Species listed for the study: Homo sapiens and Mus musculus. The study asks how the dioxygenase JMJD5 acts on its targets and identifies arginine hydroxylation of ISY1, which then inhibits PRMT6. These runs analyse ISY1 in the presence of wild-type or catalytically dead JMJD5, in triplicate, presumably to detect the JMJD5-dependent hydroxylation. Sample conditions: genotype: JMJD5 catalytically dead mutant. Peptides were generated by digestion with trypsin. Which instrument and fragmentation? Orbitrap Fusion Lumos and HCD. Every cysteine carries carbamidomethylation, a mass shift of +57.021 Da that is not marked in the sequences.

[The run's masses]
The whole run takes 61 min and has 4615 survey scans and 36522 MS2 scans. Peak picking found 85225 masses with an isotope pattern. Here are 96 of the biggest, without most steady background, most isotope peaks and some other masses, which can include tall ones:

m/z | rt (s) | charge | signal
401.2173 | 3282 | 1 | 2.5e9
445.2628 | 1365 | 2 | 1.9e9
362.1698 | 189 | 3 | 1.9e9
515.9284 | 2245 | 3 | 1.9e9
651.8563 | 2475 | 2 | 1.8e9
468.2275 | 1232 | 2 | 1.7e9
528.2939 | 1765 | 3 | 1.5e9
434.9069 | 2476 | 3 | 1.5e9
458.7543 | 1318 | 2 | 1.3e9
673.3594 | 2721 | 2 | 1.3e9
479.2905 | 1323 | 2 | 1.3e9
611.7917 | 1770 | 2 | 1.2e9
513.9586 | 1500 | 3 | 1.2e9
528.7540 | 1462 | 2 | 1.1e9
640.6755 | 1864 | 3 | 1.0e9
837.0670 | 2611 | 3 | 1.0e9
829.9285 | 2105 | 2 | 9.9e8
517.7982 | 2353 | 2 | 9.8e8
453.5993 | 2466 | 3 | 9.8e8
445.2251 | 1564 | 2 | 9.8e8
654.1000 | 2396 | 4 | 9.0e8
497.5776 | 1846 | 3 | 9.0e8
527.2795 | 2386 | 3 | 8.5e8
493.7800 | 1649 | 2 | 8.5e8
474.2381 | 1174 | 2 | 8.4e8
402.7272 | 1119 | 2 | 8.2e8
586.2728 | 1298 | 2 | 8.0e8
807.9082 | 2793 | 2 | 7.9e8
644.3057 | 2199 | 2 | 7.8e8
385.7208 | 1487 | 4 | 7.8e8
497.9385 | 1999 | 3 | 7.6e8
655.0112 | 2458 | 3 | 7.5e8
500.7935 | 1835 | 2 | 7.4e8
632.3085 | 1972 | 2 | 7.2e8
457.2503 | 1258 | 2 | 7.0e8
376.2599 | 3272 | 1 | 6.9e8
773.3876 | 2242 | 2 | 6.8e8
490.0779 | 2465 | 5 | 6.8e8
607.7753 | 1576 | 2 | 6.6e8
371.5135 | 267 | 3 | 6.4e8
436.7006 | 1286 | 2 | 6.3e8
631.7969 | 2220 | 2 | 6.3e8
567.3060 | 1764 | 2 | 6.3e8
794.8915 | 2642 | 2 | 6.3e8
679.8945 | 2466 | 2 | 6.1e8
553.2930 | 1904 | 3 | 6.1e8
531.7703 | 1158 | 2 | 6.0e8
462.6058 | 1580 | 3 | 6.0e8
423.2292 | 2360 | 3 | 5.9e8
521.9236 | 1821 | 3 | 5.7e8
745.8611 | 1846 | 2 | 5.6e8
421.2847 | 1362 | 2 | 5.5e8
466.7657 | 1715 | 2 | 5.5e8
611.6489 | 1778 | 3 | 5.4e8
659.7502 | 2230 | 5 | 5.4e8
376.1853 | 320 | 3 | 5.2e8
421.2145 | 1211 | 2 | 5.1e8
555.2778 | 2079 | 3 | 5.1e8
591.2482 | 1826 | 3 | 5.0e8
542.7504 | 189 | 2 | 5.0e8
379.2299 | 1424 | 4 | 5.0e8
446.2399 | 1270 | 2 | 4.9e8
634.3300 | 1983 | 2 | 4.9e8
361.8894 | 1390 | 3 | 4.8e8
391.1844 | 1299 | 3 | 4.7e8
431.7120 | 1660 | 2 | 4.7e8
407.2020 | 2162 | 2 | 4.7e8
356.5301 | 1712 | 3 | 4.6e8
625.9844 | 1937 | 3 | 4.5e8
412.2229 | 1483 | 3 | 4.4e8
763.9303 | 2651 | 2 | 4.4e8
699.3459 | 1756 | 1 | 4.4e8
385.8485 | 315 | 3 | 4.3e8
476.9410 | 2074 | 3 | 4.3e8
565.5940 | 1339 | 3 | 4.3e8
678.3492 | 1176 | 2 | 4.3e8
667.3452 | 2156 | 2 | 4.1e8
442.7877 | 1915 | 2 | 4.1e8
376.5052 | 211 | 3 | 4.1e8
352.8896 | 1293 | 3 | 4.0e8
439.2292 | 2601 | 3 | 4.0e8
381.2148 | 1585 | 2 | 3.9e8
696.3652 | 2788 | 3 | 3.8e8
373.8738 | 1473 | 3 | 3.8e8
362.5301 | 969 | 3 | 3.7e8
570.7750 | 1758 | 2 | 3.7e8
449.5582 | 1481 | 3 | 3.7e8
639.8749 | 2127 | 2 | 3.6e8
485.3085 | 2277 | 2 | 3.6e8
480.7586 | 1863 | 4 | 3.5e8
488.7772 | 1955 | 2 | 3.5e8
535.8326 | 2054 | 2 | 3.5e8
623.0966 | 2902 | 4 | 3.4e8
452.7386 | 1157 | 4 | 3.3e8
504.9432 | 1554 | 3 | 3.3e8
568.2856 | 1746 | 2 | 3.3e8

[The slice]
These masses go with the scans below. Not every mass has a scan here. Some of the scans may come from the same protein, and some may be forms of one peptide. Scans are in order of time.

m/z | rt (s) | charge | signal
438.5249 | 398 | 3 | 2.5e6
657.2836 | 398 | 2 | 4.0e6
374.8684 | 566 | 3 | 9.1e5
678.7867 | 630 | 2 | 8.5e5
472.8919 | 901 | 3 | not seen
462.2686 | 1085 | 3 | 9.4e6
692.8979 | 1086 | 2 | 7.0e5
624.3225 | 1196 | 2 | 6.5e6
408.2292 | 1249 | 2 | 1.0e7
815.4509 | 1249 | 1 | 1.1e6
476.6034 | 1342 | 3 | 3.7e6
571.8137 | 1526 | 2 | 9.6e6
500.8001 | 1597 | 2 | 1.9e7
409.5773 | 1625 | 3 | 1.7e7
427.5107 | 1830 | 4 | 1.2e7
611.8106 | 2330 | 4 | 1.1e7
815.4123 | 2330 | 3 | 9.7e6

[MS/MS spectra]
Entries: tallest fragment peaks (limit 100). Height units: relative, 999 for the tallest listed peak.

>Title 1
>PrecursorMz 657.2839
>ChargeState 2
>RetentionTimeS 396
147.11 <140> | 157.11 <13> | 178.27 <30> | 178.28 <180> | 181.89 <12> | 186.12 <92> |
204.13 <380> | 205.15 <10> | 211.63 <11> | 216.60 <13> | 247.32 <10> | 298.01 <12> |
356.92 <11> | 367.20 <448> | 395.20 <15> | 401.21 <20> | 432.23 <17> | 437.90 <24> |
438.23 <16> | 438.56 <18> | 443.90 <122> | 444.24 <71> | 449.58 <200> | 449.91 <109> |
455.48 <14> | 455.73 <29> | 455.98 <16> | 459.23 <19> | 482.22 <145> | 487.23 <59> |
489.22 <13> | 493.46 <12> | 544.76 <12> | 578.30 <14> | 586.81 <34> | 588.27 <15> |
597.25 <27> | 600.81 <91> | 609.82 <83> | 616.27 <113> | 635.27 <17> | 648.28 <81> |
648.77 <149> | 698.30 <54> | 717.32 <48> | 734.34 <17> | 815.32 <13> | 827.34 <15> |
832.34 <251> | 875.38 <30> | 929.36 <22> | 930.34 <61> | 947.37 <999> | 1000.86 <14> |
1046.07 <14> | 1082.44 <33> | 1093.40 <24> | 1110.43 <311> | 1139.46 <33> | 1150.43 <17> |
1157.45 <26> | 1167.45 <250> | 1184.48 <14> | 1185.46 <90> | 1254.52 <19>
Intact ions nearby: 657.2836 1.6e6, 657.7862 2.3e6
Peptide call: RSNEETDDYGK (very strong)
Protein: Cyclin-dependent kinase 12 (CDK12, Q9NYV4)
What each peak is:
ion	m/z
y_1+	147.11
y_2+	204.13
y_3+	367.20
y_4+	482.22
y_5+	597.25
y_6+	698.30
y_7+	827.34
y_10+	1157.45
b_4+	487.23
b_5+	616.27
b_6+	717.32
b_7+	832.34
b_8+	947.37
b_9+	1110.43
b_10+	1167.45
y_2-H2O+	186.12
y_10-H2O+	1139.46
b_7-NH3+	815.32
b_8-H2O+	929.36
b_8-NH3+	930.34
b_9-NH3+	1093.40
b_10-NH3+	1150.43
a_4+	459.23
a_5+	588.27
a_9+	1082.44
precursor-H2O++	648.28
precursor-NH3++	648.77

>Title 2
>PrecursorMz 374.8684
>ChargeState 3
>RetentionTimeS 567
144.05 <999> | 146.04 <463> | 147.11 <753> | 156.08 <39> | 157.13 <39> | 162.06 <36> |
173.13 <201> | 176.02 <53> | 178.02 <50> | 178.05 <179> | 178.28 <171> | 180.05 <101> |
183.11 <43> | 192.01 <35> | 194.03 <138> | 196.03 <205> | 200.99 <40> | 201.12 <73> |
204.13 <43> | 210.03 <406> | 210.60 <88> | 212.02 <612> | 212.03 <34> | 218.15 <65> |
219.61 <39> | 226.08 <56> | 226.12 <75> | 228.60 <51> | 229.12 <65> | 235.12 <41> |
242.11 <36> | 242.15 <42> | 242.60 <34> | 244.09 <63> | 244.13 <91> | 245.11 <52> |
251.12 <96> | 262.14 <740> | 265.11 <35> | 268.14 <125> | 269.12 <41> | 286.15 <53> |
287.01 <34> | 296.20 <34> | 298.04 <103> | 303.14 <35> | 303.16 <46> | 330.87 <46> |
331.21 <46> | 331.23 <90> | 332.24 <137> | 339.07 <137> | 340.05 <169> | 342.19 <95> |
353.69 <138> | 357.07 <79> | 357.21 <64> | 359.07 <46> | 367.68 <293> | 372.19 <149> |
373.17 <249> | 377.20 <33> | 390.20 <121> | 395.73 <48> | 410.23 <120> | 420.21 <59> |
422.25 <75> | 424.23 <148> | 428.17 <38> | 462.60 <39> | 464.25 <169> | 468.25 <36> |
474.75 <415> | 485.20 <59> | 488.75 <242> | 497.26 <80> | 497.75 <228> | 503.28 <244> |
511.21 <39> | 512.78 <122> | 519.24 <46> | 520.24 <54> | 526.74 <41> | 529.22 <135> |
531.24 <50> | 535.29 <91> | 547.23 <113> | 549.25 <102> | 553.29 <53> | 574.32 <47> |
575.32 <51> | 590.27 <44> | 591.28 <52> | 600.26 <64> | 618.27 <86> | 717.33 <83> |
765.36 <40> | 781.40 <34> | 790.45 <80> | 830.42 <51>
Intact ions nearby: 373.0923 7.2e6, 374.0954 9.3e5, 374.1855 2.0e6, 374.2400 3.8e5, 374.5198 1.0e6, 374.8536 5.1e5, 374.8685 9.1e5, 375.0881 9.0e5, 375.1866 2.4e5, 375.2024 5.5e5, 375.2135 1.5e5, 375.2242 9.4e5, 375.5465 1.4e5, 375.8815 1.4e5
Peptide call: unknown
Some peaks fit a peptide that may have been co-isolated: ERCTALQDK, charge 3, m/z 374.19; its peaks: y_1+ 147.11, y_2+ 262.14, b_2+ 286.15, y_3+ 390.20, y_4+ 503.28, b_4+ 547.23, y_5+ 574.32, b_5+ 618.27

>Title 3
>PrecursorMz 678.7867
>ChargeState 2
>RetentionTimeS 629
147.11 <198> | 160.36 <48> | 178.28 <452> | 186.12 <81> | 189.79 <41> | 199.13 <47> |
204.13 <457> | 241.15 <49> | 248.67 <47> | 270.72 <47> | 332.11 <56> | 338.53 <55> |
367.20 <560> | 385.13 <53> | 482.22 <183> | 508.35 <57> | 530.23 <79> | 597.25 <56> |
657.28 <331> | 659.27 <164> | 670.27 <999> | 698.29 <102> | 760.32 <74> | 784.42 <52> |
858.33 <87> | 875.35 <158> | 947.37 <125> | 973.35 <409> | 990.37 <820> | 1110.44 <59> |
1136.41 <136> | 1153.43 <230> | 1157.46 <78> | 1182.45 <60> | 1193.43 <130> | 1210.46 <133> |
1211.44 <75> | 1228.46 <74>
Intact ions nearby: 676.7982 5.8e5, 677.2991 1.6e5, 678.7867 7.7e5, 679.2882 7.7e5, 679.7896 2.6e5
Against scan 1, the neutral mass is about 43.01 Da heavier. Recurring here: scan 1's y_1+, y_2+, y_3+, y_4+, y_5+, y_6+ and y_10+. Moved by the same mass: that scan's b_4+ to 530.23, b_5+ to 659.27, b_6+ to 760.32, b_7+ to 875.35, b_8+ to 990.37.
Peptide call: (carb)-RSNEETDDYGK (moderate)
Protein: Cyclin-dependent kinase 12 (CDK12, Q9NYV4), if the peptide is right
What each peak is:
ion	m/z
y_1+	147.11
y_2+	204.13
y_3+	367.20
y_4+	482.22
y_5+	597.25
y_6+	698.29
y_10+	1157.46
b_4+	530.23
b_5+	659.27
b_6+	760.32
b_7+	875.35
b_8+	990.37
b_9+	1153.43
b_10+	1210.46
y_2-H2O+	186.12
b_7-NH3+	858.33
b_8-NH3+	973.35
b_9-NH3+	1136.41
b_10-NH3+	1193.43
precursor-NH3++	670.27
internal-TDD	332.11

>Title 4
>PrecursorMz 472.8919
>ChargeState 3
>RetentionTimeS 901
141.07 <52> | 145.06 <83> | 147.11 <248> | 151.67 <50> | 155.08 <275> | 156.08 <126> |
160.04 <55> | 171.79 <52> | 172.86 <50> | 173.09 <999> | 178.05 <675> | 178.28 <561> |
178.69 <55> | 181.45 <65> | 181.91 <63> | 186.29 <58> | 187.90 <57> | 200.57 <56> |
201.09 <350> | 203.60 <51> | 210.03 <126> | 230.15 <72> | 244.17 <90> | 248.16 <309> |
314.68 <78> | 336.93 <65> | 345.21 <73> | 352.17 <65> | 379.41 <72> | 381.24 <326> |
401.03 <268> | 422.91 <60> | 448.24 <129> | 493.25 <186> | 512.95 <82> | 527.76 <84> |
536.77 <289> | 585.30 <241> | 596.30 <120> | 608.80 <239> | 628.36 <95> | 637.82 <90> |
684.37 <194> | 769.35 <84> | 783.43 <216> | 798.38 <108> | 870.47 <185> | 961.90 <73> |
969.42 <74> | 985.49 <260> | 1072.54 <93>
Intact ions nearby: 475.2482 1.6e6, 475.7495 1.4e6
Peptide call: AEGSSN(deam)SVVHAETK (very strong)
Protein: Cyclin-dependent kinase 12 (CDK12, Q9NYV4)
What each peak is:
ion	m/z
y_1+	147.11
y_2+	248.16
y_4+	448.24
y_5+	585.30
y_6+	684.37
y_7+	783.43
y_8+	870.47
y_9+	985.49
y_9++	493.25
y_10++	536.77
y_12++	608.80
b_2+	201.09
b_10+	969.42
y_2-H2O+	230.15
y_10-H2O++	527.76
a_2+	173.09
internal-GS	145.06

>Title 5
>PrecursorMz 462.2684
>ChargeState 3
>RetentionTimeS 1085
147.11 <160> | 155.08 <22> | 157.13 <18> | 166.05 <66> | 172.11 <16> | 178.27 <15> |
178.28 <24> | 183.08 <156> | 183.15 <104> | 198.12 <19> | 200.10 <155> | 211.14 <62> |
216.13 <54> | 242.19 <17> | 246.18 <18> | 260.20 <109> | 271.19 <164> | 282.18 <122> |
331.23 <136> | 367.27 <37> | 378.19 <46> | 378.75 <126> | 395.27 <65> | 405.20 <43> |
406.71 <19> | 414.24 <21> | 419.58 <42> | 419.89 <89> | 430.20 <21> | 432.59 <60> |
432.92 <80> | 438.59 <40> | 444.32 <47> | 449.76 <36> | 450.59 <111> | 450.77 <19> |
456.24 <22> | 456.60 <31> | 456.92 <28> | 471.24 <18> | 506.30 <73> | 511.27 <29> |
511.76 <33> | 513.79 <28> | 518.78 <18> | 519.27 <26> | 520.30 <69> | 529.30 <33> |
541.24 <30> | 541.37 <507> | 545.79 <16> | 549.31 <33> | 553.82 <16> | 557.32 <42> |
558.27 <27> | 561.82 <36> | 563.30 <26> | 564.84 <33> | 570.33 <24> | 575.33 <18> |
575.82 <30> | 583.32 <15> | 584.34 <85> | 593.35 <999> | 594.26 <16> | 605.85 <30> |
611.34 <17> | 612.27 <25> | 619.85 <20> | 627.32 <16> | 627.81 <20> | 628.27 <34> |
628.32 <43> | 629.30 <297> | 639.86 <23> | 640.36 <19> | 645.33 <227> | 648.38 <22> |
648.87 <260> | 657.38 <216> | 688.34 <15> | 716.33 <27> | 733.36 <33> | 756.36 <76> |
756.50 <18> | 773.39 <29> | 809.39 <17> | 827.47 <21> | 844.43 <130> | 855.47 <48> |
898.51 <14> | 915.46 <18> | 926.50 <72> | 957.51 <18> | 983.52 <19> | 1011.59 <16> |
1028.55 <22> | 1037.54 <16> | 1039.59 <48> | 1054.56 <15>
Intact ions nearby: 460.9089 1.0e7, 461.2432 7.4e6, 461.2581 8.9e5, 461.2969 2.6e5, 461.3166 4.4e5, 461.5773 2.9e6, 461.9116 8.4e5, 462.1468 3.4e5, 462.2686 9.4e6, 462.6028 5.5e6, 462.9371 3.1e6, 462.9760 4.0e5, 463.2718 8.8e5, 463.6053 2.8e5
Peptide call: AQGTRDSKPIALK (very strong)
Protein: Cyclin-dependent kinase 12 (CDK12, Q9NYV4)
What each peak is:
ion	m/z
y_1+	147.11
y_2+	260.20
y_3+	331.23
y_4+	444.32
y_5+	541.37
y_5++	271.19
y_7+	756.50
y_7++	378.75
y_10++	564.84
y_11++	593.35
y_12++	657.38
y_12+++	438.59
b_2+	200.10
b_6+	629.30
b_7+	716.33
b_8+	844.43
b_9++	471.24
b_10+	1054.56
b_11++	563.30
b_12++	619.85
y_2-H2O+	242.19
y_11-H2O++	584.34
y_12-H2O++	648.38
y_12-NH3++	648.87
b_2-NH3+	183.08
b_6-NH3+	612.27
b_10-NH3+	1037.54
b_10-H2O++	518.78
b_10-NH3++	519.27
b_12-NH3++	611.34
a_2+	172.11
a_7+	688.34
internal-PI-CO	183.15
internal-SK-H2O	198.12
internal-PI	211.14
internal-SK	216.13
internal-PIA	282.18
internal-PIAL	395.27
internal-GTRD	430.20

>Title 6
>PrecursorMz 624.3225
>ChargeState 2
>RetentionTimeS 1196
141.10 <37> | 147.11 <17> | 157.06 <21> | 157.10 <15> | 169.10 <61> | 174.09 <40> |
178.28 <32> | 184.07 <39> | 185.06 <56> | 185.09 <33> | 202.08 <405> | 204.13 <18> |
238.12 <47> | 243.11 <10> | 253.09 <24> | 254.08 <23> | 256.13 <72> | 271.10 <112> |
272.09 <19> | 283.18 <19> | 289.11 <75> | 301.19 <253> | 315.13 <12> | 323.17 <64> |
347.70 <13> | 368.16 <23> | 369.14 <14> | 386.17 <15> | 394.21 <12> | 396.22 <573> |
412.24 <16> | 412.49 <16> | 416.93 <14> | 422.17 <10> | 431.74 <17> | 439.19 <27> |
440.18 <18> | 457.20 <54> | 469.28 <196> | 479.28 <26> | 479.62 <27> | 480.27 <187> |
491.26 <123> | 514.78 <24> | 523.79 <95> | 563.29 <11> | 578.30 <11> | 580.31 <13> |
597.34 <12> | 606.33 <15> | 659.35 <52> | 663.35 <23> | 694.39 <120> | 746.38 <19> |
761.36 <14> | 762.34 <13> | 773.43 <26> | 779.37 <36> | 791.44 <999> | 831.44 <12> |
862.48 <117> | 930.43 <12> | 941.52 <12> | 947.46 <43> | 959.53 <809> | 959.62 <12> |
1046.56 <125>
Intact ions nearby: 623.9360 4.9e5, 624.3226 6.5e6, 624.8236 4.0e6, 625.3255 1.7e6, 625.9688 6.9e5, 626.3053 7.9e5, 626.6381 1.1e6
Peptide call: NSSPAPPQPAPGK (very strong)
Protein: Cyclin-dependent kinase 12 (CDK12, Q9NYV4)
What each peak is:
ion	m/z
y_1+	147.11
y_2+	204.13
y_3+	301.19
y_5+	469.28
y_6+	597.34
y_7+	694.39
y_7++	347.70
y_8+	791.44
y_8++	396.22
y_9+	862.48
y_9++	431.74
y_10+	959.53
y_10++	480.27
y_11+	1046.56
y_11++	523.79
b_2+	202.08
b_3+	289.11
b_4+	386.17
b_5+	457.20
b_8+	779.37
b_10+	947.46
y_3-H2O+	283.18
y_6-NH3+	580.31
y_11-H2O++	514.78
b_2-H2O+	184.07
b_2-NH3+	185.06
b_3-H2O+	271.10
b_3-NH3+	272.09
b_4-H2O+	368.16
b_4-NH3+	369.14
b_5-H2O+	439.19
b_5-NH3+	440.18
b_8-H2O+	761.36
b_8-NH3+	762.34
b_10-NH3+	930.43
a_2+	174.09
internal-PA-CO	141.10
internal-SP-CO	157.10
internal-PA	169.10
internal-SP	185.09
internal-SPA-H2O	238.12
internal-SPA	256.13
internal-PPQ	323.17
internal-APPQ	394.21
internal-PAPPQ	491.26

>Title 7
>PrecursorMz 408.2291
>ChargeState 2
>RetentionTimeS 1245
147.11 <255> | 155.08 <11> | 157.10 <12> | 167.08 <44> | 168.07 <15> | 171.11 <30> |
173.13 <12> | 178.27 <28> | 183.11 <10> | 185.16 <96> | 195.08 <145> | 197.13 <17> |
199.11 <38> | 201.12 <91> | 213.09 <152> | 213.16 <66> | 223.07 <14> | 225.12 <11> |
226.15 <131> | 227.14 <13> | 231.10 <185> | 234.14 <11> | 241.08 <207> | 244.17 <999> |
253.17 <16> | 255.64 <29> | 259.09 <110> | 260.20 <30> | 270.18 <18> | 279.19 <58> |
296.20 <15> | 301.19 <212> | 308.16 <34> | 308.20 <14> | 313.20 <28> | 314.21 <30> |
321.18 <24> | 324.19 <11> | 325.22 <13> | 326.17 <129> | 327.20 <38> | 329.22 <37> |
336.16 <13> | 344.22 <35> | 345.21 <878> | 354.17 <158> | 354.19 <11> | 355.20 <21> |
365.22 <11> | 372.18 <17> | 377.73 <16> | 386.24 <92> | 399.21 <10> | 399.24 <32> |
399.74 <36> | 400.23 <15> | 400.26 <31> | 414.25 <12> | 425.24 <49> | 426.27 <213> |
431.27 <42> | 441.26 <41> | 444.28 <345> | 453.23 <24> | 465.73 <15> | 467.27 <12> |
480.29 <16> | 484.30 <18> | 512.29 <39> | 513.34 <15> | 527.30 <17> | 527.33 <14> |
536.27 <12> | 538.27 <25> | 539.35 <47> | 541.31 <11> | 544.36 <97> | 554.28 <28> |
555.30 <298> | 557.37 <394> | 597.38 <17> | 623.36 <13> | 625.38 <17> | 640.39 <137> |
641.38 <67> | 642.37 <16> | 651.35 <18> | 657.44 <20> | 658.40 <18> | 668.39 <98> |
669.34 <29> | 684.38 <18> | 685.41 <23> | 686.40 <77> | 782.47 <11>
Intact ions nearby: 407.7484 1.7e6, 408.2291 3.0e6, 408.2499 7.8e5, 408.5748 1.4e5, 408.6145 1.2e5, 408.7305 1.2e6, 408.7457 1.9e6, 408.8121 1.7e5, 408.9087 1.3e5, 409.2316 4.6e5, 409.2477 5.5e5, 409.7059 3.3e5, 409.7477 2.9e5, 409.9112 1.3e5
Peptide call: EEIVTPK (very strong)
Protein: Cyclin-dependent kinase 12 (CDK12, Q9NYV4)
What each peak is:
ion	m/z
y_1+	147.11
y_2+	244.17
y_3+	345.21
y_4+	444.28
y_5+	557.37
y_5++	279.19
y_6+	686.40
b_2+	259.09
b_3+	372.18
b_6+	669.34
y_2-H2O+	226.15
y_2-NH3+	227.14
y_3-H2O+	327.20
y_4-H2O+	426.27
y_5-H2O+	539.35
y_5-H2O++	270.18
b_2-H2O+	241.08
b_3-H2O+	354.17
b_4-H2O+	453.23
b_5-H2O+	554.28
a_2+	231.10
internal-TP-CO	171.11
internal-VT-CO	173.13
internal-VT-H2O	183.11
internal-IV-CO	185.16
internal-TP	199.11
internal-VT	201.12
internal-IV	213.16
internal-IVT-H2O	296.20
internal-IVT	314.21

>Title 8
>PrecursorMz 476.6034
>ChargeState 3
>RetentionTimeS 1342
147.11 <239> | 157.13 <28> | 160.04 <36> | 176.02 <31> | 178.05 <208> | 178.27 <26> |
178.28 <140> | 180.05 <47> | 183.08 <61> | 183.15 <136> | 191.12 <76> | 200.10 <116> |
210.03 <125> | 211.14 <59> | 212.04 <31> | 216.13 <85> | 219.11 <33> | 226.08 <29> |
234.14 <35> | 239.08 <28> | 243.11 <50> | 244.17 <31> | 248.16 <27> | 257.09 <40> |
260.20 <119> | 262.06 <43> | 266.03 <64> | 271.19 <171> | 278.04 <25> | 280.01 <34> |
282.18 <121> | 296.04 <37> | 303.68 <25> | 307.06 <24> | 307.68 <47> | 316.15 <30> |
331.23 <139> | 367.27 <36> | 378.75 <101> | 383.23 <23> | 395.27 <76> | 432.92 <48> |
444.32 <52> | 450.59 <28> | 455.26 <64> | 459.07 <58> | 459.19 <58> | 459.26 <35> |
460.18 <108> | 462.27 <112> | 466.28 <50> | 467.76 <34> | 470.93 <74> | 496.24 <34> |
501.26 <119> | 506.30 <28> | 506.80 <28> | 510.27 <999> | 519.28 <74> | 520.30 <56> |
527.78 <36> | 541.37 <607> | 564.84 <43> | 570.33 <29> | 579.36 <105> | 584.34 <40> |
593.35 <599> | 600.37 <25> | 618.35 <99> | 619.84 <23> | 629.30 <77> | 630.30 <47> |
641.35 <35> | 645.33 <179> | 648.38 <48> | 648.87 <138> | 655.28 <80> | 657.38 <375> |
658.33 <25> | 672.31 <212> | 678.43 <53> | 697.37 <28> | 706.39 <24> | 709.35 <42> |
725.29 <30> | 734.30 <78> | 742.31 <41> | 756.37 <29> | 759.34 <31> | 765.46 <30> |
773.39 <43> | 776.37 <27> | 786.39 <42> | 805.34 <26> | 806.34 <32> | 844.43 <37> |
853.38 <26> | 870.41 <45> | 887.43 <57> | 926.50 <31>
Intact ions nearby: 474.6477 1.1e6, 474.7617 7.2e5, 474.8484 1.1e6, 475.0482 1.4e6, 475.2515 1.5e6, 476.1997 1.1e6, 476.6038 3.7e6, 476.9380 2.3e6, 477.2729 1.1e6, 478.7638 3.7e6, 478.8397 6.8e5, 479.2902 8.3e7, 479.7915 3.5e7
Against scan 5, the neutral mass is about 43.01 Da heavier. Recurring here: scan 5's y_3+, y_4+, y_5+, y_5++, y_7++, y_10++, y_11++ and y_12++. Shifted by that mass, divided by the ion's charge: scan 5's b_2+ to 243.11, b_6+ to 672.31, b_7+ to 759.34, b_8+ to 887.43, b_12++ to 641.35.
Peptide call: (carb)-AQGTRDSKPIALK (strong)
Protein: Cyclin-dependent kinase 12 (CDK12, Q9NYV4)
What each peak is:
ion	m/z
y_1+	147.11
y_2+	260.20
y_3+	331.23
y_4+	444.32
y_5+	541.37
y_5++	271.19
y_7++	378.75
y_10++	564.84
y_11++	593.35
y_12++	657.38
b_2+	243.11
b_6+	672.31
b_7+	759.34
b_8+	887.43
b_12++	641.35
y_11-H2O++	584.34
y_12-H2O++	648.38
y_12-NH3++	648.87
b_2-NH3+	226.08
b_6-NH3+	655.28
b_7-NH3+	742.31
b_8-NH3+	870.41
precursor-NH3+++	470.93
internal-PIA	282.18
internal-PIAL	395.27

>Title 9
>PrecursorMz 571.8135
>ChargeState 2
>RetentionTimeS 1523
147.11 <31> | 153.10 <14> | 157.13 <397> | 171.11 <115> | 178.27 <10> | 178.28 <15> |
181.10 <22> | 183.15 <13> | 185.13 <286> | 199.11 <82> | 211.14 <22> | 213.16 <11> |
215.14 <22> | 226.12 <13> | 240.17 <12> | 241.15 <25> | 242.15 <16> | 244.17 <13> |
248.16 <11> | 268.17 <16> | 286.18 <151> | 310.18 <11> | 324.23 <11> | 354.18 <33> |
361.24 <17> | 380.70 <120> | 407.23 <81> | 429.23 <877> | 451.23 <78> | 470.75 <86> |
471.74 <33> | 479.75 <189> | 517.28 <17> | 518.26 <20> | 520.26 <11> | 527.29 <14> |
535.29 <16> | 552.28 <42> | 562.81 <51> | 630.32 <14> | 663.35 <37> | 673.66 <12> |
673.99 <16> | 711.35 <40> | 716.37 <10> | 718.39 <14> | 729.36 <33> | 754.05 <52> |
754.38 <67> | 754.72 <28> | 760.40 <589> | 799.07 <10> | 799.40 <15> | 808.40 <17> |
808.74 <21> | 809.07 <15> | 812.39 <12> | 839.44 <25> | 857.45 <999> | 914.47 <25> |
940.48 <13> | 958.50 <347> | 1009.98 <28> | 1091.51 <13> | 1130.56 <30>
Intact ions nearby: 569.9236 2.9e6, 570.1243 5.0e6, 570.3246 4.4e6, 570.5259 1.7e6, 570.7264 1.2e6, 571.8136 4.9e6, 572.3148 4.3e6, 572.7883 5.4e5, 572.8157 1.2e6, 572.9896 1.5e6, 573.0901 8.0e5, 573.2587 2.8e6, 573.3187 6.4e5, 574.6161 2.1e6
Peptide call: AITPPQQPYK (very strong)
Protein: Cyclin-dependent kinase 12 (CDK12, Q9NYV4)
What each peak is:
ion	m/z
y_1+	147.11
y_2+	310.18
y_3+	407.23
y_4+	535.29
y_5+	663.35
y_6+	760.40
y_6++	380.70
y_7+	857.45
y_7++	429.23
y_8+	958.50
y_8++	479.75
b_2+	185.13
b_3+	286.18
y_4-H2O+	517.28
y_4-NH3+	518.26
y_8-H2O+	940.48
y_8-H2O++	470.75
y_9-H2O++	527.29
b_3-H2O+	268.17
b_7-H2O+	718.39
a_2+	157.13
precursor-H2O++	562.81
internal-TP-CO	171.11
internal-TP-H2O	181.10
internal-TP	199.11
internal-IT	215.14
internal-PQ	226.12
internal-PQQ	354.18
internal-PPQQ	451.23
internal-PPQQPY	711.35

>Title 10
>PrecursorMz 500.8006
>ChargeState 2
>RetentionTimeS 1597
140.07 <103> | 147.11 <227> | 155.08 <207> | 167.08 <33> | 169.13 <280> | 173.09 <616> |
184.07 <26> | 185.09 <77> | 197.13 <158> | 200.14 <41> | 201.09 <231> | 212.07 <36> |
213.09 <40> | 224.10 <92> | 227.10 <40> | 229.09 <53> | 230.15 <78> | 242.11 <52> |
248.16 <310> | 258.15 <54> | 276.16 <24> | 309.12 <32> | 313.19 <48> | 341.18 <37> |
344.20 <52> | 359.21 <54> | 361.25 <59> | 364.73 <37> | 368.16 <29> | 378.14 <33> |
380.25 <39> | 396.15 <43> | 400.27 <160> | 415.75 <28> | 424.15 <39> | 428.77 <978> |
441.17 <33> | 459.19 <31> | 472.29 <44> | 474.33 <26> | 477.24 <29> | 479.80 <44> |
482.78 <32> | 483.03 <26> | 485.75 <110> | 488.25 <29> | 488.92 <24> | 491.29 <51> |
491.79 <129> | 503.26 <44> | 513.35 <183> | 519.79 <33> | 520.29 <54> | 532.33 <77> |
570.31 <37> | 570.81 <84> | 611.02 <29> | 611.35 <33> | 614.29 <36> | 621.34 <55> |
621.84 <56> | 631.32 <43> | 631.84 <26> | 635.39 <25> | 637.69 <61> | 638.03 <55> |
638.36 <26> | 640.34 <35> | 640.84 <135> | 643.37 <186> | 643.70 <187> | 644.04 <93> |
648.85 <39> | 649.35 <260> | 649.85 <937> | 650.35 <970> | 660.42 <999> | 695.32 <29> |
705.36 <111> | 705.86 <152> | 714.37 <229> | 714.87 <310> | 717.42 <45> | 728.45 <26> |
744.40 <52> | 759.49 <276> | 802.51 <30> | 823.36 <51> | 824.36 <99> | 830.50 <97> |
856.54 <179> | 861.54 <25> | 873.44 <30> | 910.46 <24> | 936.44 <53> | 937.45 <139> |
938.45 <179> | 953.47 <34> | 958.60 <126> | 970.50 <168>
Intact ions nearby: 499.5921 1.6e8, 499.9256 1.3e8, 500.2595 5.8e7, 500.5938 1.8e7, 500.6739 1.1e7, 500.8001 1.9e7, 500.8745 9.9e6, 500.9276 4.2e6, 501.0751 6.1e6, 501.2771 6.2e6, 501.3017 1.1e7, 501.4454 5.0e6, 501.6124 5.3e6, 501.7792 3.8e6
Peptide call: GSPVFLPRK (very strong)
Protein: Cyclin-dependent kinase 12 (CDK12, Q9NYV4)
What each peak is:
ion	m/z
y_1+	147.11
y_3+	400.27
y_4+	513.35
y_5+	660.42
y_6+	759.49
y_6++	380.25
y_7+	856.54
y_7++	428.77
y_8++	472.29
b_3+	242.11
b_4+	341.18
b_5+	488.25
b_3-H2O+	224.10
a_4+	313.19
precursor-H2O++	491.79
internal-PVF	344.20

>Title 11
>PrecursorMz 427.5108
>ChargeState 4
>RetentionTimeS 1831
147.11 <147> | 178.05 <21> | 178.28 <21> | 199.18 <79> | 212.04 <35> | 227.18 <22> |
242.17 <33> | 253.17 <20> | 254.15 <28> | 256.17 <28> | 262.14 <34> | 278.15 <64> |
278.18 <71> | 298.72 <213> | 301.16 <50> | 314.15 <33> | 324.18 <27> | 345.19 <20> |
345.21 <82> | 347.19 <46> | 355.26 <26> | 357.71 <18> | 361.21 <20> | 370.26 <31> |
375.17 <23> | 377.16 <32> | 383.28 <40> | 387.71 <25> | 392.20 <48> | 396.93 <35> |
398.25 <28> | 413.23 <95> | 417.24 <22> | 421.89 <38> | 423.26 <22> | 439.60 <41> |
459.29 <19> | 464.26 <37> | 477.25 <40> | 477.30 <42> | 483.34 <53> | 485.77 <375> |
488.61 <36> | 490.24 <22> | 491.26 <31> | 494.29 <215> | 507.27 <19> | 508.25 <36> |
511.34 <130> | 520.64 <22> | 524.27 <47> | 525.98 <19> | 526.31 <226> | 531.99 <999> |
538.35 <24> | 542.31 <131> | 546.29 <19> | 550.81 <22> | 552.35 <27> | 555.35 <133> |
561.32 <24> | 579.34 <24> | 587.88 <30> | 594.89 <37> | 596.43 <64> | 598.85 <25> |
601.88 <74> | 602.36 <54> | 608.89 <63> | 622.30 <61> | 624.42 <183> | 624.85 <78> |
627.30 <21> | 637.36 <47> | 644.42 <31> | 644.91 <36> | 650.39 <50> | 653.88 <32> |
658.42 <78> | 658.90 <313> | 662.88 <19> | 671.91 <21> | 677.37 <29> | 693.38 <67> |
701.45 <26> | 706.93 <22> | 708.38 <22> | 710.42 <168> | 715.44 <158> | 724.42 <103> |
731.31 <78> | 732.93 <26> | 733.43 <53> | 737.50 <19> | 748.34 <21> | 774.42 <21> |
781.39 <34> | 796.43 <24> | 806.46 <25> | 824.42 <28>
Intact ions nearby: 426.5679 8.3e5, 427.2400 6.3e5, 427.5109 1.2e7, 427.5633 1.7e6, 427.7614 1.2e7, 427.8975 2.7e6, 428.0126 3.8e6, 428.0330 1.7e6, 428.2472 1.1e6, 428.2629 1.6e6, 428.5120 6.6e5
Peptide call: ILRQLIHRSVVNMK (very strong)
Protein: Cyclin-dependent kinase 12 (CDK12, Q9NYV4)
What each peak is:
ion	m/z
y_1+	147.11
y_2+	278.15
y_3+	392.20
y_4+	491.26
y_6+	677.37
y_7++	417.24
y_8++	485.77
y_8+++	324.18
y_9++	542.31
y_10++	598.85
y_11++	662.88
y_12+++	494.29
y_13+++	531.99
b_2+	227.18
b_3+	383.28
b_4+	511.34
b_4++	256.17
b_5+	624.42
b_6+	737.50
b_10++	608.89
b_11++	658.42
b_12++	715.44
b_12+++	477.30
y_3-NH3+	375.17
y_8-NH3++	477.25
y_11-H2O++	653.88
b_12-NH3++	706.93
a_2+	199.18
a_4+	483.34
a_5+	596.43
precursor-NH3++++	423.26
internal-LRQ	398.25

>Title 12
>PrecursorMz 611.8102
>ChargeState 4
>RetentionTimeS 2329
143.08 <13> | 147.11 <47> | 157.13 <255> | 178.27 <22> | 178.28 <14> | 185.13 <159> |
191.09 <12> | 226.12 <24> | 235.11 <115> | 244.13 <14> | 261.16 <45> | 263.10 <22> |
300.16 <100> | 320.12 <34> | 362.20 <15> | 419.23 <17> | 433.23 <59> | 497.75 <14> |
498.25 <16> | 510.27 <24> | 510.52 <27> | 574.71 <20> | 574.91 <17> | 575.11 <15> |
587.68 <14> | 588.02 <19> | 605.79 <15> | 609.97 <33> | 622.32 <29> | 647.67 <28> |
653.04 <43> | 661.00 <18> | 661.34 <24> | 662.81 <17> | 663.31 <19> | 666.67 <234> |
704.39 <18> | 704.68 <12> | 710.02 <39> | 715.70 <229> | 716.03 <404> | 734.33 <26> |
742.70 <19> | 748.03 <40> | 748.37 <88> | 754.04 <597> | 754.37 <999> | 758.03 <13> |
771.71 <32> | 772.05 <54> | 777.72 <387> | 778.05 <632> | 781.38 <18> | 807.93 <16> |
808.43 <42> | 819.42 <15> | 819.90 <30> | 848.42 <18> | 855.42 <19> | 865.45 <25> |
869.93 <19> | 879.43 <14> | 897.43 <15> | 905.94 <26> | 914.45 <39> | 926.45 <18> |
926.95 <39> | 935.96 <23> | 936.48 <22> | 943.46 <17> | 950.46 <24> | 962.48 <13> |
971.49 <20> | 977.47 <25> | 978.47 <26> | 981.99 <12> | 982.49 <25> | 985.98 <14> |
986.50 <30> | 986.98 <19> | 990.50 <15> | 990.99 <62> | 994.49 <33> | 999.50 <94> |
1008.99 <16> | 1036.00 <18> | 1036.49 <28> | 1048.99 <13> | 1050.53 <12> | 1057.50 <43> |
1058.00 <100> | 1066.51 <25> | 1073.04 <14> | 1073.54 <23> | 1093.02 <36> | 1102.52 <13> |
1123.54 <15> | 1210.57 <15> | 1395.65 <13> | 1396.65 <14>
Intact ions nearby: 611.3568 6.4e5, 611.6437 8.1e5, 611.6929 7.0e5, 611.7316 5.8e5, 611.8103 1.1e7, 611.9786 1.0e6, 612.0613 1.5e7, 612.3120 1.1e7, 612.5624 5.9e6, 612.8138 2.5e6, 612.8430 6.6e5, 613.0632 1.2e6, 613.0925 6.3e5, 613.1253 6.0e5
Peptide call: LADFGLARLYNSEESRPYTNK (very strong)
Protein: Cyclin-dependent kinase 12 (CDK12, Q9NYV4)
What each peak is:
ion	m/z
y_1+	147.11
y_2+	261.16
y_3+	362.20
y_5+	622.32
y_7+	865.45
y_7++	433.23
y_8+	994.49
y_8++	497.75
y_9+	1123.54
y_10+	1210.57
y_10++	605.79
y_11++	662.81
y_15++	914.45
y_15+++	609.97
y_16+++	647.67
y_17++	999.50
y_17+++	666.67
y_18++	1073.04
y_18+++	715.70
y_19+++	754.04
y_20+++	777.72
b_2+	185.13
b_3+	300.16
y_2-NH3+	244.13
y_7-NH3+	848.42
y_8-NH3+	977.47
y_14-H2O++	869.93
y_15-NH3++	905.94
y_16-NH3++	962.48
y_17-H2O++	990.50
y_17-NH3++	990.99
b_14-H2O++	781.38
a_2+	157.13
internal-DF-CO	235.11
internal-DF	263.10
internal-DFG	320.12
y_8++ isotope	498.25
y_11++ isotope	663.31
y_18+++ isotope	716.03
y_19+++ isotope	754.37
y_20+++ isotope	778.05
y_8-NH3+ isotope	978.47
y_18++ isotope	1073.54

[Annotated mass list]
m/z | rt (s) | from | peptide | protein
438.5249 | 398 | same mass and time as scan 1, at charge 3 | RSNEETDDYGK | CDK12
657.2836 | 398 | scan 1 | RSNEETDDYGK | CDK12
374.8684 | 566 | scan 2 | unknown | -
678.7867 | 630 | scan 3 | (carb)-RSNEETDDYGK (uncertain) | CDK12, if the peptide is right
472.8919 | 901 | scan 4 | AEGSSN(deam)SVVHAETK | CDK12
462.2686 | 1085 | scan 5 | AQGTRDSKPIALK | CDK12
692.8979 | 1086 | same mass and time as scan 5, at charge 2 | AQGTRDSKPIALK | CDK12
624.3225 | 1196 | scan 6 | NSSPAPPQPAPGK | CDK12
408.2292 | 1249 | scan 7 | EEIVTPK | CDK12
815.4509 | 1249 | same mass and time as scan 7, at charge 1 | EEIVTPK | CDK12
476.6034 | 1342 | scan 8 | (carb)-AQGTRDSKPIALK | CDK12
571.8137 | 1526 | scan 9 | AITPPQQPYK | CDK12
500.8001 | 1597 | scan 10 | GSPVFLPRK | CDK12
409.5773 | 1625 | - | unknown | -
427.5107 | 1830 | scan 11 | ILRQLIHRSVVNMK | CDK12
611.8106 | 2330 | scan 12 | LADFGLARLYNSEESRPYTNK | CDK12
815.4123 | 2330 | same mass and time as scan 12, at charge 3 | LADFGLARLYNSEESRPYTNK | CDK12

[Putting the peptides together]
- Scans 1, 4, 5, 6, 7, 8, 9, 10, 11 and 12: 9 peptides of Cyclin-dependent kinase 12 (CDK12, Q9NYV4). These scans cover residues 153-163, 422-430, 497-516, 690-699, 777-790, 875-895, 1081-1093 and 1423-1436 of its 1490 residues. Scan 3 may belong here too.